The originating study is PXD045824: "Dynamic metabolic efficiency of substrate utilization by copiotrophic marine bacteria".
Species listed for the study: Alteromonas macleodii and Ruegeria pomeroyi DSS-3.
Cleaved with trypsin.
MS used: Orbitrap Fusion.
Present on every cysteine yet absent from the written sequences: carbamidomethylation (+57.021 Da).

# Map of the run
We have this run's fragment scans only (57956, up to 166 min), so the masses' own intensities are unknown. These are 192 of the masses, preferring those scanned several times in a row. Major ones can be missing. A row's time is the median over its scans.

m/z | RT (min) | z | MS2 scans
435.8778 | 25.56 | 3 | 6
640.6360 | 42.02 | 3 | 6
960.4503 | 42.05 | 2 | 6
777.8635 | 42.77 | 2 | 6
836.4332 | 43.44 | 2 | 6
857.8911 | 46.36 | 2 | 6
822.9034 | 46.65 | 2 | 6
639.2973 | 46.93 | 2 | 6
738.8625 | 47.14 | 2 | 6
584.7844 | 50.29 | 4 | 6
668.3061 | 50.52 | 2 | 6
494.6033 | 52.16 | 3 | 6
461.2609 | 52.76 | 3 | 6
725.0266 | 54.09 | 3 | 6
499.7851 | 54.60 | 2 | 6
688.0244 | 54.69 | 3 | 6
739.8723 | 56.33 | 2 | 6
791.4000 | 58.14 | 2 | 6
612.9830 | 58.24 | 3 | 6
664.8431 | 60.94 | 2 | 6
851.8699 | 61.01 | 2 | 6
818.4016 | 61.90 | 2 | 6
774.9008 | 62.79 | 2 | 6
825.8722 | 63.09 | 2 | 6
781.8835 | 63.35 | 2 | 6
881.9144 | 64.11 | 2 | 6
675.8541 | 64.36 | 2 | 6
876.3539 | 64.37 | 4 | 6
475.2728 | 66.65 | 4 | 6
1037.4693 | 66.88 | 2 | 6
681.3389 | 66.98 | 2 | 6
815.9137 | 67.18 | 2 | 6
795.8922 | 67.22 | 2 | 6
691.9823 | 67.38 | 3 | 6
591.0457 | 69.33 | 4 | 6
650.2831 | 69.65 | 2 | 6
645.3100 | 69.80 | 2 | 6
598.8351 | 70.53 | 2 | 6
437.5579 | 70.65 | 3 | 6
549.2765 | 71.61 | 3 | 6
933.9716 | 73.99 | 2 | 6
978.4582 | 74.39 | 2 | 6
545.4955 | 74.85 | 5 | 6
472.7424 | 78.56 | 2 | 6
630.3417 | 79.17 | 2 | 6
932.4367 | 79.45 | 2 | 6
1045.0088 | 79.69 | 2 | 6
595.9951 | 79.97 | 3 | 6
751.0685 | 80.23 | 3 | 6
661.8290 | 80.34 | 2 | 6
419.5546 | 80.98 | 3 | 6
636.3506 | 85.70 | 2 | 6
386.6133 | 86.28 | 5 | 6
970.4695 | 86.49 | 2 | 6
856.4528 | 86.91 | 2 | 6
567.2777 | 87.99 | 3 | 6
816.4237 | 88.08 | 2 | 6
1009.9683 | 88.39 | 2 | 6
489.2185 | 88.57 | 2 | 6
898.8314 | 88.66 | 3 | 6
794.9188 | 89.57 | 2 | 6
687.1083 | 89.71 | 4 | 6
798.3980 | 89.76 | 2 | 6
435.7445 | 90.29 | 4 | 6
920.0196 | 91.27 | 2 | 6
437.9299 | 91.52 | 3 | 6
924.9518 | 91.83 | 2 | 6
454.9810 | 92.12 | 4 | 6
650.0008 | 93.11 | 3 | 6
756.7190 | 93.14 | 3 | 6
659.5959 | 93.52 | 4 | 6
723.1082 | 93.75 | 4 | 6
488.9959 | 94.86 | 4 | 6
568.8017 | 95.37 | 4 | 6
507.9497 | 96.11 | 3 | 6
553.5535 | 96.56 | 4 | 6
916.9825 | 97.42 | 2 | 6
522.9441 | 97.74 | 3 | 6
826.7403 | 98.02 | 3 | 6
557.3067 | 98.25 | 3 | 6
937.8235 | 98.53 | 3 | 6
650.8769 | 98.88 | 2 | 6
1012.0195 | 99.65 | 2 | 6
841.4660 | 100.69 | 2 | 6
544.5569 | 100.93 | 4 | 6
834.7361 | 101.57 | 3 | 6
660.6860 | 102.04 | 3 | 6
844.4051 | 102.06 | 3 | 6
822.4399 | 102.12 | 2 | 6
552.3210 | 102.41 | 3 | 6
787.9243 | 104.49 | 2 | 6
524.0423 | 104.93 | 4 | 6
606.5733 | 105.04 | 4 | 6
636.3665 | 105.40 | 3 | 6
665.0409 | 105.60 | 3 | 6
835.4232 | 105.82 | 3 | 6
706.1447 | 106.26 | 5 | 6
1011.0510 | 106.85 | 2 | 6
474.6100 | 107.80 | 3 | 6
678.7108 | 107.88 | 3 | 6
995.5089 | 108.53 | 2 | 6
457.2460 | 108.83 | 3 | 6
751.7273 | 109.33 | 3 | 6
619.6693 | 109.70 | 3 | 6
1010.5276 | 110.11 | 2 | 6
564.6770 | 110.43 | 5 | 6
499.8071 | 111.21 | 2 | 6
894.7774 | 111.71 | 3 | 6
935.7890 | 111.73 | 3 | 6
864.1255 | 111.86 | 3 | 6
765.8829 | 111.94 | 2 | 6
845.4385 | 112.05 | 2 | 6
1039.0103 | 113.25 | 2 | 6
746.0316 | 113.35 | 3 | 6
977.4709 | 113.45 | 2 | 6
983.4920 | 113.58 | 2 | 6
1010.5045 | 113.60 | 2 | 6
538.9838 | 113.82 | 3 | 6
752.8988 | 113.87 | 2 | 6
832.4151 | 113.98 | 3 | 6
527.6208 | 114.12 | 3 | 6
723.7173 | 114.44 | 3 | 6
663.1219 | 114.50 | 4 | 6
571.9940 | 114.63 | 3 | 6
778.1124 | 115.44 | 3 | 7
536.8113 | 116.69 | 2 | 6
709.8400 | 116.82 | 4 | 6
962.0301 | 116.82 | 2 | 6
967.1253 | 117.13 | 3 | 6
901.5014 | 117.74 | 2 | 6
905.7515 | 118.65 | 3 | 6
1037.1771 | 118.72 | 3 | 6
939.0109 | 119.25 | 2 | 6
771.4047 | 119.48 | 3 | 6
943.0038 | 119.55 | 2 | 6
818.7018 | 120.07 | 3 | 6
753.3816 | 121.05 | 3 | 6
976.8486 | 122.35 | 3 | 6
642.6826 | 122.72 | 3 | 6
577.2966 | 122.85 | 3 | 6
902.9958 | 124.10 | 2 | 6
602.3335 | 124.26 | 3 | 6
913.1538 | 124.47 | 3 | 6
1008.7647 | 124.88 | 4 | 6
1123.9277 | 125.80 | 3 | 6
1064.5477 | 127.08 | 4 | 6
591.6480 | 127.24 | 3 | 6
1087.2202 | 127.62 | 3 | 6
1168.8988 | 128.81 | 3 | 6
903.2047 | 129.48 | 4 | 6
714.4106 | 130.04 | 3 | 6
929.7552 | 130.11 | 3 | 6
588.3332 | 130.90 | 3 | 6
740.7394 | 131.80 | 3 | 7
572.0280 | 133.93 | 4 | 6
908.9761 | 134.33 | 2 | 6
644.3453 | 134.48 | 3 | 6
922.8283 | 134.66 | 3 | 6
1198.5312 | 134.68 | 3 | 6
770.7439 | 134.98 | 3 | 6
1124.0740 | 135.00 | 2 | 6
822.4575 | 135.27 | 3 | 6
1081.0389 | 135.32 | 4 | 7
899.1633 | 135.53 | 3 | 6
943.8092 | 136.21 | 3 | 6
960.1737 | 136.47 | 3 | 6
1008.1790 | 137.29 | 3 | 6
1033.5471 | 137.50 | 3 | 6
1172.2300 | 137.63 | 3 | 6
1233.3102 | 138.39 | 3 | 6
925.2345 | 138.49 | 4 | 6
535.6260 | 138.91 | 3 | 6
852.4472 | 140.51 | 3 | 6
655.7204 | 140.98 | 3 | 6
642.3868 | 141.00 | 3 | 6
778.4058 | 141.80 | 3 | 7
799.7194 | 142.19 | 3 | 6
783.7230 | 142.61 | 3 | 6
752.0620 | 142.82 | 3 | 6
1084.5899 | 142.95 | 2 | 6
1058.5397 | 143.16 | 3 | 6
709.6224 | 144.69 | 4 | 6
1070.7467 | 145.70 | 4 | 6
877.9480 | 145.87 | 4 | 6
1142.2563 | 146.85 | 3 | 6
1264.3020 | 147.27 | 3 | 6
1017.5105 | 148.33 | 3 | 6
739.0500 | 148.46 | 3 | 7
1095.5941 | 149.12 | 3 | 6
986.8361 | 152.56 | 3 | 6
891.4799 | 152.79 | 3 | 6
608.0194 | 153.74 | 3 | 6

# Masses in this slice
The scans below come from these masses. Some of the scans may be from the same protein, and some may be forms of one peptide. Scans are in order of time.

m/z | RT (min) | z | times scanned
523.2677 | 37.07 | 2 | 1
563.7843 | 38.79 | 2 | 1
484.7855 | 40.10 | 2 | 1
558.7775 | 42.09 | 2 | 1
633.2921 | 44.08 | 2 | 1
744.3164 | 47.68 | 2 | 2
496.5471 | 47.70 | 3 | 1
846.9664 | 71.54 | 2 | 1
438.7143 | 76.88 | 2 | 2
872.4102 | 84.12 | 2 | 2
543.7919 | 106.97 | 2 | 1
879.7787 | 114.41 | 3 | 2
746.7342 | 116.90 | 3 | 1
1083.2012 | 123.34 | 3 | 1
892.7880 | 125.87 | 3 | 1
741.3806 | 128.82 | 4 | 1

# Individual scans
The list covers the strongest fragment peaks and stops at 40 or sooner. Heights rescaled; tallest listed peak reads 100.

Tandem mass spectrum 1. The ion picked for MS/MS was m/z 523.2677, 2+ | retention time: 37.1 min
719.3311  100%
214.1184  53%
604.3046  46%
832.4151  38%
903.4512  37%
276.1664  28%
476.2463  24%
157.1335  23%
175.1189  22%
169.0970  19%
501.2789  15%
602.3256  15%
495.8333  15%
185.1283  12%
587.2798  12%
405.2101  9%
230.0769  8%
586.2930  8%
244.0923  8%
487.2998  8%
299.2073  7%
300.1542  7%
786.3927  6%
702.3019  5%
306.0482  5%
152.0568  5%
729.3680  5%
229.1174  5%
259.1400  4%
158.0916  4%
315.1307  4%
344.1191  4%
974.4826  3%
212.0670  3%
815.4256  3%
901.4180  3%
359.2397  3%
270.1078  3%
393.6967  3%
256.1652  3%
Assignments: 175.12 -> y1 +R | 276.17 -> y2 +T | 405.21 -> y3 +E | 476.25 -> y4 +A | 604.30 -> y5 +Q | 719.33 -> y6 +D | 832.42 -> y7 +L | 903.45 -> y8 +A | 974.48 -> y9 +A | 214.12 -> b3 +AAA | 158.09 -> y1-NH3 | 259.14 -> y2-NH3 | 586.29 -> y5-H2O | 587.28 -> y5-NH3 | 702.30 -> y6-NH3 | 157.13 -> internal AL-CO | 185.13 -> internal AL | 229.12 -> internal LD | 244.09 -> internal DQ | 256.17 -> internal AAL | 300.15 -> internal ALD | 315.13 -> internal DQA
Sequence: AAALDQAETR
Posterior probability: 99%

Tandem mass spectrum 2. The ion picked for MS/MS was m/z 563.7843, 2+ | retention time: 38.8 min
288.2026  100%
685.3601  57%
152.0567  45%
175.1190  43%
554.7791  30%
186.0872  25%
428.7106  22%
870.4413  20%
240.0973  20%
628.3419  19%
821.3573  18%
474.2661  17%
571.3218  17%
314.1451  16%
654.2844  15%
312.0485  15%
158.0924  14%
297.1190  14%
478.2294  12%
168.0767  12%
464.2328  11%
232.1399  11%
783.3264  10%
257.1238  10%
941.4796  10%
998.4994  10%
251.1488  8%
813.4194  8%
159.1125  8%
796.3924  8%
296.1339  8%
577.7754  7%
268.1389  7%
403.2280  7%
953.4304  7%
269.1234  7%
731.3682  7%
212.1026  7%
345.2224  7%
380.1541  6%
Assignments: 175.12 -> y1 +R | 288.20 -> y2 +L | 403.23 -> y3 +D | 474.27 -> y4 +A | 571.32 -> y5 +P | 628.34 -> y6 +G | 685.36 -> y7 +G | 813.42 -> y8 +Q | 870.44 -> y9 +G | 941.48 -> y10 +A | 998.50 -> y11 +G | 186.09 -> b2 +QG | 257.12 -> b3 +A | 314.15 -> b4 +G | 796.39 -> y8-NH3 | 168.08 -> b2-H2O | 240.10 -> b3-NH3 | 296.13 -> b4-H2O | 297.12 -> b4-NH3 | 821.36 -> b10-H2O | 158.09 -> a2 | 554.78 -> parent-H2O(2+) | 212.10 -> internal GGP
Sequence: QGAGQGGPADLR
Posterior probability: 99%

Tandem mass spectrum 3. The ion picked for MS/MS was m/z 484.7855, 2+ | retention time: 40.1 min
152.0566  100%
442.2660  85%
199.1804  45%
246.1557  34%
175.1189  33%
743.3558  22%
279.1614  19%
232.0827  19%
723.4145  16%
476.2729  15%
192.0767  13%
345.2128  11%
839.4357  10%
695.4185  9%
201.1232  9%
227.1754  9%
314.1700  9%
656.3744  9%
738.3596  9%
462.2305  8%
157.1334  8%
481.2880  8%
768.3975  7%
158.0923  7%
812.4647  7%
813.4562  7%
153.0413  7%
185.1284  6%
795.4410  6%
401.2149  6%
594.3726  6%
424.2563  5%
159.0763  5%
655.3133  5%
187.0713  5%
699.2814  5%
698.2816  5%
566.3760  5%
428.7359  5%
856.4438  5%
Assignments: 175.12 -> y1 +R | 246.16 -> y2 +A | 656.37 -> y6 | 812.46 -> y8 +GV | 481.29 -> b5 | 594.37 -> b6 +I | 723.41 -> b7 +E | 158.09 -> y1-NH3 | 795.44 -> y8-NH3 | 566.38 -> a6 | 695.42 -> a7 | 476.27 -> parent-NH3(2+) | 314.17 -> internal AIE
Sequence: RGVPAIEAR
Posterior probability: 99%
Likely also present: LIEGDPPTK (2+), giving 227.18 -> b2 | 345.21 -> y3 | 442.27 -> y4 | 743.36 -> y7 | 856.44 -> y8

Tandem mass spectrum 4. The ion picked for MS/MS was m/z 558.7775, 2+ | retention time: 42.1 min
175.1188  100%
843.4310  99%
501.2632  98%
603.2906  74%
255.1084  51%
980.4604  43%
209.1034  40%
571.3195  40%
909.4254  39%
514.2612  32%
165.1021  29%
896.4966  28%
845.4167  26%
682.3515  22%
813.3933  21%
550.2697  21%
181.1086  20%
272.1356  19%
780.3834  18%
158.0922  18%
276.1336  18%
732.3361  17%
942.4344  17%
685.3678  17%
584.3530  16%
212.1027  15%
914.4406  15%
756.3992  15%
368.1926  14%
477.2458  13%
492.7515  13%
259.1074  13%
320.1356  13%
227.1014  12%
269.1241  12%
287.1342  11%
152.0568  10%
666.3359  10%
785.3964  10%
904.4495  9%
Assignments: 175.12 -> y1 +R | 603.29 -> y5 | 732.34 -> y6 +E | 845.42 -> y7 +L | 501.26 -> y8(2+) +R | 272.14 -> b2 +DR | 514.26 -> b4 +LE | 682.35 -> b6 +PA | 813.39 -> b7 +M | 942.43 -> b8 +E | 158.09 -> y1-NH3 | 287.13 -> y2-NH3 | 492.75 -> y8-NH3(2+) | 255.11 -> b2-NH3 | 368.19 -> b3-NH3 | 785.40 -> a7 | 914.44 -> a8 | 227.10 -> internal EP
Sequence: DRLEPAMER
Posterior probability: 99%
Likely also present: HAENAFMAAR (2+), giving 209.10 -> b2 | 666.34 -> y6 | 780.38 -> y7 | 909.43 -> y8 | 980.46 -> y9

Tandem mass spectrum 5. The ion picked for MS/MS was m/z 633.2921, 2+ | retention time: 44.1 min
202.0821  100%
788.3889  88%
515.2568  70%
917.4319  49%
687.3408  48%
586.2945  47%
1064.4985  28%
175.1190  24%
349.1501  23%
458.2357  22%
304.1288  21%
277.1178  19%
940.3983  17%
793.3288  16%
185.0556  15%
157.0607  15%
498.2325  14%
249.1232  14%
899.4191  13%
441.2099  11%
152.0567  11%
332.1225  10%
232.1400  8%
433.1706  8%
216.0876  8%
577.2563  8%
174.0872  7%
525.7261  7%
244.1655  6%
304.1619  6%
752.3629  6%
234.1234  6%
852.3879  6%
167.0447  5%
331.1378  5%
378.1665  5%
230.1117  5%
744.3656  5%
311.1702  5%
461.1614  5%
Assignments: 175.12 -> y1 +R | 304.16 -> y2 +E | 458.24 -> y4 +PG | 515.26 -> y5 +G | 586.29 -> y6 +A | 687.34 -> y7 +T | 788.39 -> y8 +T | 917.43 -> y9 +E | 1064.50 -> y10 +F | 202.08 -> b2 +SN | 349.15 -> b3 +F | 441.21 -> y4-NH3 | 498.23 -> y5-NH3 | 899.42 -> y9-H2O | 185.06 -> b2-NH3 | 331.14 -> b3-H2O | 332.12 -> b3-NH3 | 461.16 -> b4-NH3 | 174.09 -> a2 | 230.11 -> internal TAG | 249.12 -> internal FE-CO | 277.12 -> internal FE | 378.17 -> internal FET
Sequence: SNFETTAGPGER
Posterior probability: 99%

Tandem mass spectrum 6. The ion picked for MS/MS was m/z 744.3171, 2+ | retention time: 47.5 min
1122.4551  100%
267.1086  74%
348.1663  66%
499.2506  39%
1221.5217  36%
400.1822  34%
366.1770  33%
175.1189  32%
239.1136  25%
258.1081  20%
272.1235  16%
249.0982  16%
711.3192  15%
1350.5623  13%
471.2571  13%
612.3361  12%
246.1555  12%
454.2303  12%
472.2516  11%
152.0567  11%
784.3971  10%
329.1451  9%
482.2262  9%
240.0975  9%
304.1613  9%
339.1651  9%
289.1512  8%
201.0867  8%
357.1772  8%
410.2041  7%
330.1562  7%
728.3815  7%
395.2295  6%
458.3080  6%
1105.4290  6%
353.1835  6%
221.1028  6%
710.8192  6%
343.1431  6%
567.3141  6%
Assignments: 175.12 -> y1 +R | 304.16 -> y2 +E | 1122.46 -> y9 | 1221.52 -> y10 +V | 1350.56 -> y11 +E | 267.11 -> b2 +HE | 366.18 -> b3 +V | 1105.43 -> y9-NH3 | 249.10 -> b2-H2O | 348.17 -> b3-H2O | 239.11 -> a2 | 343.14 -> internal PMN
Sequence: HEVPMNMSEEER
Posterior probability: 60%
Runners-up: HEVPMNM[+15.9949]AEEER - 30%
The fragments do not clearly separate these candidates.

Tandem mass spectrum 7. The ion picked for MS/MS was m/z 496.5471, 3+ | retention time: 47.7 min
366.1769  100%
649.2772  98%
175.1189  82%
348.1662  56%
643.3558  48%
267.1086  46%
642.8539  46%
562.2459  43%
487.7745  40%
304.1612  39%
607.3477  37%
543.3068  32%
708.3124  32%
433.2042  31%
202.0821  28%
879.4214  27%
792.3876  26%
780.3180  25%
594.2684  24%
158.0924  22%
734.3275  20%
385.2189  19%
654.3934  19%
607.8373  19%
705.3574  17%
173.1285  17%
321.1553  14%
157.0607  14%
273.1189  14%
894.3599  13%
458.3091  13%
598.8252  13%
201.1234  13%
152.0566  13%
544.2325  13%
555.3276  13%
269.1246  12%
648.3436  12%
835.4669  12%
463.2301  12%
Assignments: 175.12 -> y1 +R | 304.16 -> y2 +E | 433.20 -> y3 +E | 562.25 -> y4 +E | 649.28 -> y5 +S | 780.32 -> y6 +M | 894.36 -> y7 +N | 267.11 -> b2 +HE | 366.18 -> b3 +V | 463.23 -> b4 +P | 594.27 -> b5 +M | 708.31 -> b6 +N | 158.09 -> y1-NH3 | 544.23 -> y4-H2O | 348.17 -> b3-H2O
Sequence: HEVPMNMSEEER
Posterior probability: 99%
Likely also present: RLDAVVYR (2+), giving 385.22 -> b3 | 555.33 -> b5 | 654.39 -> b6 | 835.47 -> y7

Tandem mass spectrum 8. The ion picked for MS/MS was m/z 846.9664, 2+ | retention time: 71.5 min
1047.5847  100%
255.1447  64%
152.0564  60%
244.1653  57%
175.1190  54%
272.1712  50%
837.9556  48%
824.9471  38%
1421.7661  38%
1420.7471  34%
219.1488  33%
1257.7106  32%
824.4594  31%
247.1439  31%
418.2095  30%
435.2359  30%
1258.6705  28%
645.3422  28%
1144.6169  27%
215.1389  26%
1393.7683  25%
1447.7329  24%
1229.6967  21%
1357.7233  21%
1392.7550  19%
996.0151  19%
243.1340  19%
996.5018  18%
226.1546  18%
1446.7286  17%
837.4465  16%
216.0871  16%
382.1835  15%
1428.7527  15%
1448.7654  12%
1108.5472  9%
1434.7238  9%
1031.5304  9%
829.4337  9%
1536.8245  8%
Assignments: none made
Sequence: none found
Some peaks fit a peptide that may have been co-isolated: VFAGNRPSTTLIYPR (2+), giving 175.12 -> y1 | 247.14 -> b2 | 272.17 -> y2 | 435.24 -> y3 | 645.34 -> b6 | 829.43 -> b8 | 1031.53 -> b10 | 1047.58 -> y9 | 1144.62 -> b11

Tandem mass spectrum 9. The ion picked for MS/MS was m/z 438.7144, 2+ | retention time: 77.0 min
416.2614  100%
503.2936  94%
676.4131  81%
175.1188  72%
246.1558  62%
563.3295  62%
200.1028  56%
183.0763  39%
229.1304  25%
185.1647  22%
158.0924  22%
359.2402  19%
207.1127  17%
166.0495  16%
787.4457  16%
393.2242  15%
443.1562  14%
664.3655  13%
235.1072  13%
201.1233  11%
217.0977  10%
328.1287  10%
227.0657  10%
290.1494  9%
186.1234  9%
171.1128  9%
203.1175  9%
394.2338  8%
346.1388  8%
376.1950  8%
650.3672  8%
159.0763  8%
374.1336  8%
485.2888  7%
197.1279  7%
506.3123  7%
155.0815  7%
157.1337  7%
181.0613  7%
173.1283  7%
Assignments: 175.12 -> y1 +R | 246.16 -> y2 +A | 359.24 -> y3 +L | 346.14 -> b3 +M[+15.9949]TP | 158.09 -> y1-NH3 | 229.13 -> y2-NH3 | 328.13 -> b3-H2O
Sequence: M[+15.9949]TPGDLAR
Posterior probability: 95%
Likely also present: AQLGLFAR (2+), giving 200.10 -> b2 | 393.22 -> y3 | 506.31 -> y4 | 563.33 -> y5 | 676.41 -> y6

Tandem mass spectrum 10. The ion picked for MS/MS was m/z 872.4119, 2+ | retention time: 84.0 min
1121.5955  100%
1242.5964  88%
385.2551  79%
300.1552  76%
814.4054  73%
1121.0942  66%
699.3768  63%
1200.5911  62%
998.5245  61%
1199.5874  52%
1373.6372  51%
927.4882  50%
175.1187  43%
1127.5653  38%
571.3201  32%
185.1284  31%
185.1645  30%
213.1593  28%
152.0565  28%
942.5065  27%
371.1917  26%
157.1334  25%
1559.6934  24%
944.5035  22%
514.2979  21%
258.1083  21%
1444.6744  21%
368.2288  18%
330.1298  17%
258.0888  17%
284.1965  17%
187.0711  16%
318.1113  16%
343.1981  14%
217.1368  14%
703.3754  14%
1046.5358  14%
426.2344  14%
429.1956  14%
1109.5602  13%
Assignments: 175.12 -> y1 +R | 385.26 -> y3 +PI | 514.30 -> y4 +E | 571.32 -> y5 +G | 699.38 -> y6 +Q | 814.41 -> y7 +D | 927.49 -> y8 +I | 998.52 -> y9 +A | 1127.57 -> y10 +E | 1242.60 -> y11 +D | 1373.64 -> y12 +M | 1444.67 -> y13 +A | 1559.69 -> y14 +D | 185.13 -> b2 +IA | 300.16 -> b3 +D | 371.19 -> b4 +A | 368.23 -> y3-NH3 | 1109.56 -> y10-H2O | 157.13 -> a2 | 343.20 -> a4 | 187.07 -> internal AD | 258.11 -> internal ADA | 318.11 -> internal DAM | 429.20 -> internal DEAI
Sequence: IADAMDEAIDQGEPIR
Posterior probability: 99%

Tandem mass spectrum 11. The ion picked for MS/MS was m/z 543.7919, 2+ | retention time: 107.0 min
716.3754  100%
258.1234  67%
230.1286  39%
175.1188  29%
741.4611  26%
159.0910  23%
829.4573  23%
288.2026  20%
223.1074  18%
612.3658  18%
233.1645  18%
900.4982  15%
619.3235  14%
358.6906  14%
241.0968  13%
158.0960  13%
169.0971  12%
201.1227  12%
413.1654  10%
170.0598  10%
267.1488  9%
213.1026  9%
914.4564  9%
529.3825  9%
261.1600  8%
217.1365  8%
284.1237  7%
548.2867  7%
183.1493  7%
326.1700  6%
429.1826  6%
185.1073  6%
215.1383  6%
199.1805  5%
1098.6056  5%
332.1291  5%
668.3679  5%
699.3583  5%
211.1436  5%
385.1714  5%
Assignments: 175.12 -> y1 +R | 288.20 -> y2 +L | 548.29 -> y4 +ME | 619.32 -> y5 +A | 716.38 -> y6 +P | 358.69 -> y6(2+) | 829.46 -> y7 +L | 900.50 -> y8 +A | 258.12 -> b2 +WA | 230.13 -> a2 | 169.10 -> internal PA | 183.15 -> internal LP-CO | 211.14 -> internal LP | 332.13 -> internal AME | 429.18 -> internal PAME | 159.09 -> W immonium
Sequence: WALPAMELR
Posterior probability: 99%

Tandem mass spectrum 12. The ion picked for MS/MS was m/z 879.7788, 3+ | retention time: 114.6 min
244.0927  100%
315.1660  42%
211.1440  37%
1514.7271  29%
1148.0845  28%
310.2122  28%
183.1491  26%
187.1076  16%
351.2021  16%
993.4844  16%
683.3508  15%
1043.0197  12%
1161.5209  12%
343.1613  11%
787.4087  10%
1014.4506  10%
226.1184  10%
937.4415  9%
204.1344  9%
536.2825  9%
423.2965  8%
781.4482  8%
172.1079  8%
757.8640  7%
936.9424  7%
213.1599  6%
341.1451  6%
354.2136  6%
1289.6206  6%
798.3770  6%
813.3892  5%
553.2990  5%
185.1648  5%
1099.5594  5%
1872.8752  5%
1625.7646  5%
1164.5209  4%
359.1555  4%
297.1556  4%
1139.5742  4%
Assignments: 204.13 -> y2 +GK | 351.20 -> y3 +F | 536.28 -> y5 +GQ | 683.35 -> y6 +F | 798.38 -> y7 +D | 1014.45 -> y9 +SE | 1161.52 -> y10 +F | 1289.62 -> y11 +K | 1514.73 -> y13 +PQ | 757.86 -> y13(2+) | 1872.88 -> y16 +TEQ | 936.94 -> y16(2+) | 993.48 -> y17(2+) +L | 1043.02 -> y18(2+) +V | 1099.56 -> y19(2+) +L | 1148.08 -> y20(2+) +P | 244.09 -> b3 +AGD | 343.16 -> b4 +V | 553.30 -> b6 +PL | 187.11 -> y2-NH3 | 1625.76 -> y14-NH3 | 813.39 -> y14-NH3(2+) | 1139.57 -> y20-NH3(2+) | 315.17 -> a4 | 183.15 -> internal PL-CO | 185.16 -> internal LV-CO | 211.14 -> internal PL | 213.16 -> internal LV | 226.12 -> internal QP | 310.21 -> internal VPL | 341.15 -> internal TEQ-H2O | 354.21 -> internal PQK | 359.16 -> internal TEQ | 423.30 -> internal PLVL | 937.44 -> y16(2+)+i
Sequence: AGDVPLVLTEQPQKFSEDFGQFGK
Posterior probability: 99%

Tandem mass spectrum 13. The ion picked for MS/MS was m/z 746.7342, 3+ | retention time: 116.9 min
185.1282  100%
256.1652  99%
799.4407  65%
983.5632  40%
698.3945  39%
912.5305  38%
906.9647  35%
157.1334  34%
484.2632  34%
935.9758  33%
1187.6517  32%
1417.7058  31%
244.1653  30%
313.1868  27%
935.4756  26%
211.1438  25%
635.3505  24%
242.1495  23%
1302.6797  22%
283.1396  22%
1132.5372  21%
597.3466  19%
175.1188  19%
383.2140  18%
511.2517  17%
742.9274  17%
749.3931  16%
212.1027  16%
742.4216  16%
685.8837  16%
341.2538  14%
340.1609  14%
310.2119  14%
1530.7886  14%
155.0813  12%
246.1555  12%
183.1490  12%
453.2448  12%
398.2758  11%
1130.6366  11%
Assignments: 175.12 -> y1 +R | 246.16 -> y2 +A | 383.21 -> y3 +H | 484.26 -> y4 +T | 597.35 -> y5 +L | 698.39 -> y6 +T | 799.44 -> y7 +T | 912.53 -> y8 +L | 983.56 -> y9 +A | 1130.64 -> y10 +F | 1187.65 -> y11 +G | 1302.68 -> y12 +D | 1417.71 -> y13 +D | 1530.79 -> y14 +L | 906.96 -> y18(2+) | 935.48 -> y19(2+) +G | 185.13 -> b2 +LA | 256.17 -> b3 +A | 157.13 -> a2 | 155.08 -> internal GP | 212.10 -> internal GPG | 242.15 -> internal ALG | 283.14 -> internal PGGA | 313.19 -> internal AALG | 453.24 -> internal TLTH | 511.25 -> internal PGGALD | 935.98 -> y19(2+)+i
Sequence: LAALGPGGALDDGFALTTLTHAR
Posterior probability: 99%

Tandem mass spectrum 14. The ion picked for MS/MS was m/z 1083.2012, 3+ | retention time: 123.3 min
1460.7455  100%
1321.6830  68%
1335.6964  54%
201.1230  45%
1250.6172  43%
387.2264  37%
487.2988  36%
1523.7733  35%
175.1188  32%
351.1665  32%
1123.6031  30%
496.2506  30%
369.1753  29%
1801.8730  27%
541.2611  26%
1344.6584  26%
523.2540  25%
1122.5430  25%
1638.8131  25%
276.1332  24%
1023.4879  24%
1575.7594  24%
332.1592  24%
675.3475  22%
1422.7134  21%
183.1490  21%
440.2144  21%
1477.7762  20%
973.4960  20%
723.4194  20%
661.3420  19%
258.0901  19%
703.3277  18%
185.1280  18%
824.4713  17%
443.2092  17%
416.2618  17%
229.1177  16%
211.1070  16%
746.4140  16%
Assignments: none made
Sequence: none found
Some peaks fit a peptide that may have been co-isolated: EVGTATPYALEELAYDTSPDGELTHVAAVAR (3+), giving 175.12 -> y1 | 229.12 -> b2 | 416.26 -> y4 | 487.30 -> y5 | 824.47 -> y8 | 1335.70 -> y13 | 1523.77 -> y15 | 1638.81 -> y16 | 1801.87 -> y17

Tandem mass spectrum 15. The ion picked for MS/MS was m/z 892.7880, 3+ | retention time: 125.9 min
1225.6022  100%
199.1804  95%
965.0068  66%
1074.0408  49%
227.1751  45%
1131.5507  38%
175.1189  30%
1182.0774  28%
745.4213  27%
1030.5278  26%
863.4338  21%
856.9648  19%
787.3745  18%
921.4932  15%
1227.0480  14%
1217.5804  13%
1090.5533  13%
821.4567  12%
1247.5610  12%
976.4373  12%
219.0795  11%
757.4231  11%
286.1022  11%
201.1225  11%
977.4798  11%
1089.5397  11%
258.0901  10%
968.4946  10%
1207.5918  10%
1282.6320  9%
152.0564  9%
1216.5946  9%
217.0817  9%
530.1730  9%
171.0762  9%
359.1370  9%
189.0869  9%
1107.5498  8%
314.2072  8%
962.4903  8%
Assignments: 175.12 -> y1 +R | 745.42 -> y6 | 757.42 -> y13(2+) | 821.46 -> y14(2+) +Q | 856.96 -> y15(2+) +A | 921.49 -> y16(2+) +E | 965.01 -> y17(2+) +S | 1030.53 -> y18(2+) +M | 1074.04 -> y19(2+) +S | 1131.55 -> y20(2+) +D | 1182.08 -> y21(2+) +T | 1225.60 -> y22(2+) +S | 227.18 -> b2 +LL | 314.21 -> b3 +S | 1216.59 -> y22-H2O(2+) | 199.18 -> a2 | 171.08 -> internal ST-H2O | 189.09 -> internal ST | 201.12 -> internal LS | 217.08 -> internal TD | 219.08 -> internal SM
Sequence: LLSTDSMSEAQALAERLDLLNTER
Posterior probability: 99%

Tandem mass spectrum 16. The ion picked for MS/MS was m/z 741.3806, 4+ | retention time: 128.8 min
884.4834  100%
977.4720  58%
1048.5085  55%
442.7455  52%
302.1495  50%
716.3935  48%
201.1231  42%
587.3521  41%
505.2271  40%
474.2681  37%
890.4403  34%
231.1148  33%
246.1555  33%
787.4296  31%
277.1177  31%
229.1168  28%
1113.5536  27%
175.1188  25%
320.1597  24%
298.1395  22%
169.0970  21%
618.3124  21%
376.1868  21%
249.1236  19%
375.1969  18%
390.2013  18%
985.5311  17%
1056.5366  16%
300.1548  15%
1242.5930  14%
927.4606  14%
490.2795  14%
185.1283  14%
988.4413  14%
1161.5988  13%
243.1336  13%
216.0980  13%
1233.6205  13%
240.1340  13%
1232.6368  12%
Assignments: none made
Sequence: unidentified
Some peaks fit a peptide that may have been co-isolated: DLFEIVYTEGGDPAEIVEAR (3+), giving 175.12 -> y1 | 229.12 -> b2 | 246.16 -> y2 | 375.20 -> y3 | 376.19 -> b3 | 474.27 -> y4 | 505.23 -> b4 | 587.35 -> y5 | 618.31 -> b5 | 716.39 -> y6 | 787.43 -> y7 | 884.48 -> y8 | 1056.54 -> y10 | 1113.55 -> y11 | 1242.59 -> y12

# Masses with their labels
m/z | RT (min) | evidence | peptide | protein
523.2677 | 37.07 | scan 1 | AAALDQAETR | recJ
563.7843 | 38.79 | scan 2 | QGAGQGGPADLR | recJ
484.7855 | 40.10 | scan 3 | RGVPAIEAR | recJ
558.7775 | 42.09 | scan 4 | DRLEPAMER | recJ
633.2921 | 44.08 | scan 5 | SNFETTAGPGER | GAF domain protein (Q5LPY1)
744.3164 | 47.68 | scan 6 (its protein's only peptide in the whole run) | HEVPMNMSEEER (uncertain) | Fe2OG dioxygenase domain-containing protein (Q5LW52), if the peptide is right (rests on one peptide)
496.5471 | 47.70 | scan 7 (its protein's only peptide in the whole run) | HEVPMNMSEEER | Fe2OG dioxygenase domain-containing protein (Q5LW52) (rests on one peptide)
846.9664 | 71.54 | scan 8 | no label | -
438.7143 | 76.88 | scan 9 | M[+15.9949]TPGDLAR | Amidohydrolase family protein (Q5LRM4)
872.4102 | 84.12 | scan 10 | IADAMDEAIDQGEPIR | GAF domain protein (Q5LPY1)
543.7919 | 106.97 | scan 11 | WALPAMELR | GAF domain protein (Q5LPY1)
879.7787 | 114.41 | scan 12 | AGDVPLVLTEQPQKFSEDFGQFGK | Amidohydrolase family protein (Q5LRM4)
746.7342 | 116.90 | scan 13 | LAALGPGGALDDGFALTTLTHAR | Amidohydrolase family protein (Q5LRM4)
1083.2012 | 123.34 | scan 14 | no label | -
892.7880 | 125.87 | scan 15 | LLSTDSMSEAQALAERLDLLNTER | recJ
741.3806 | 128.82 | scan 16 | no label | -

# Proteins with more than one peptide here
- Scans 1, 2, 3, 4 and 15: 5 peptides of Single-stranded-DNA-specific exonuclease RecJ (recJ, A0A850LJE5). These scans cover residues 46-54, 311-334, 343-352, 438-446 and 454-465 of its 579 residues.
- Scans 5, 10 and 11: 3 peptides of GAF domain protein (SPO2715, Q5LPY1). These scans cover residues 5-16, 142-150 and 233-248 of its 617 residues.
- Scans 9, 12 and 13: 3 peptides of Amidohydrolase family protein (SPO2101, Q5LRM4). These scans cover residues 1-8, 213-235 and 311-334 of its 390 residues.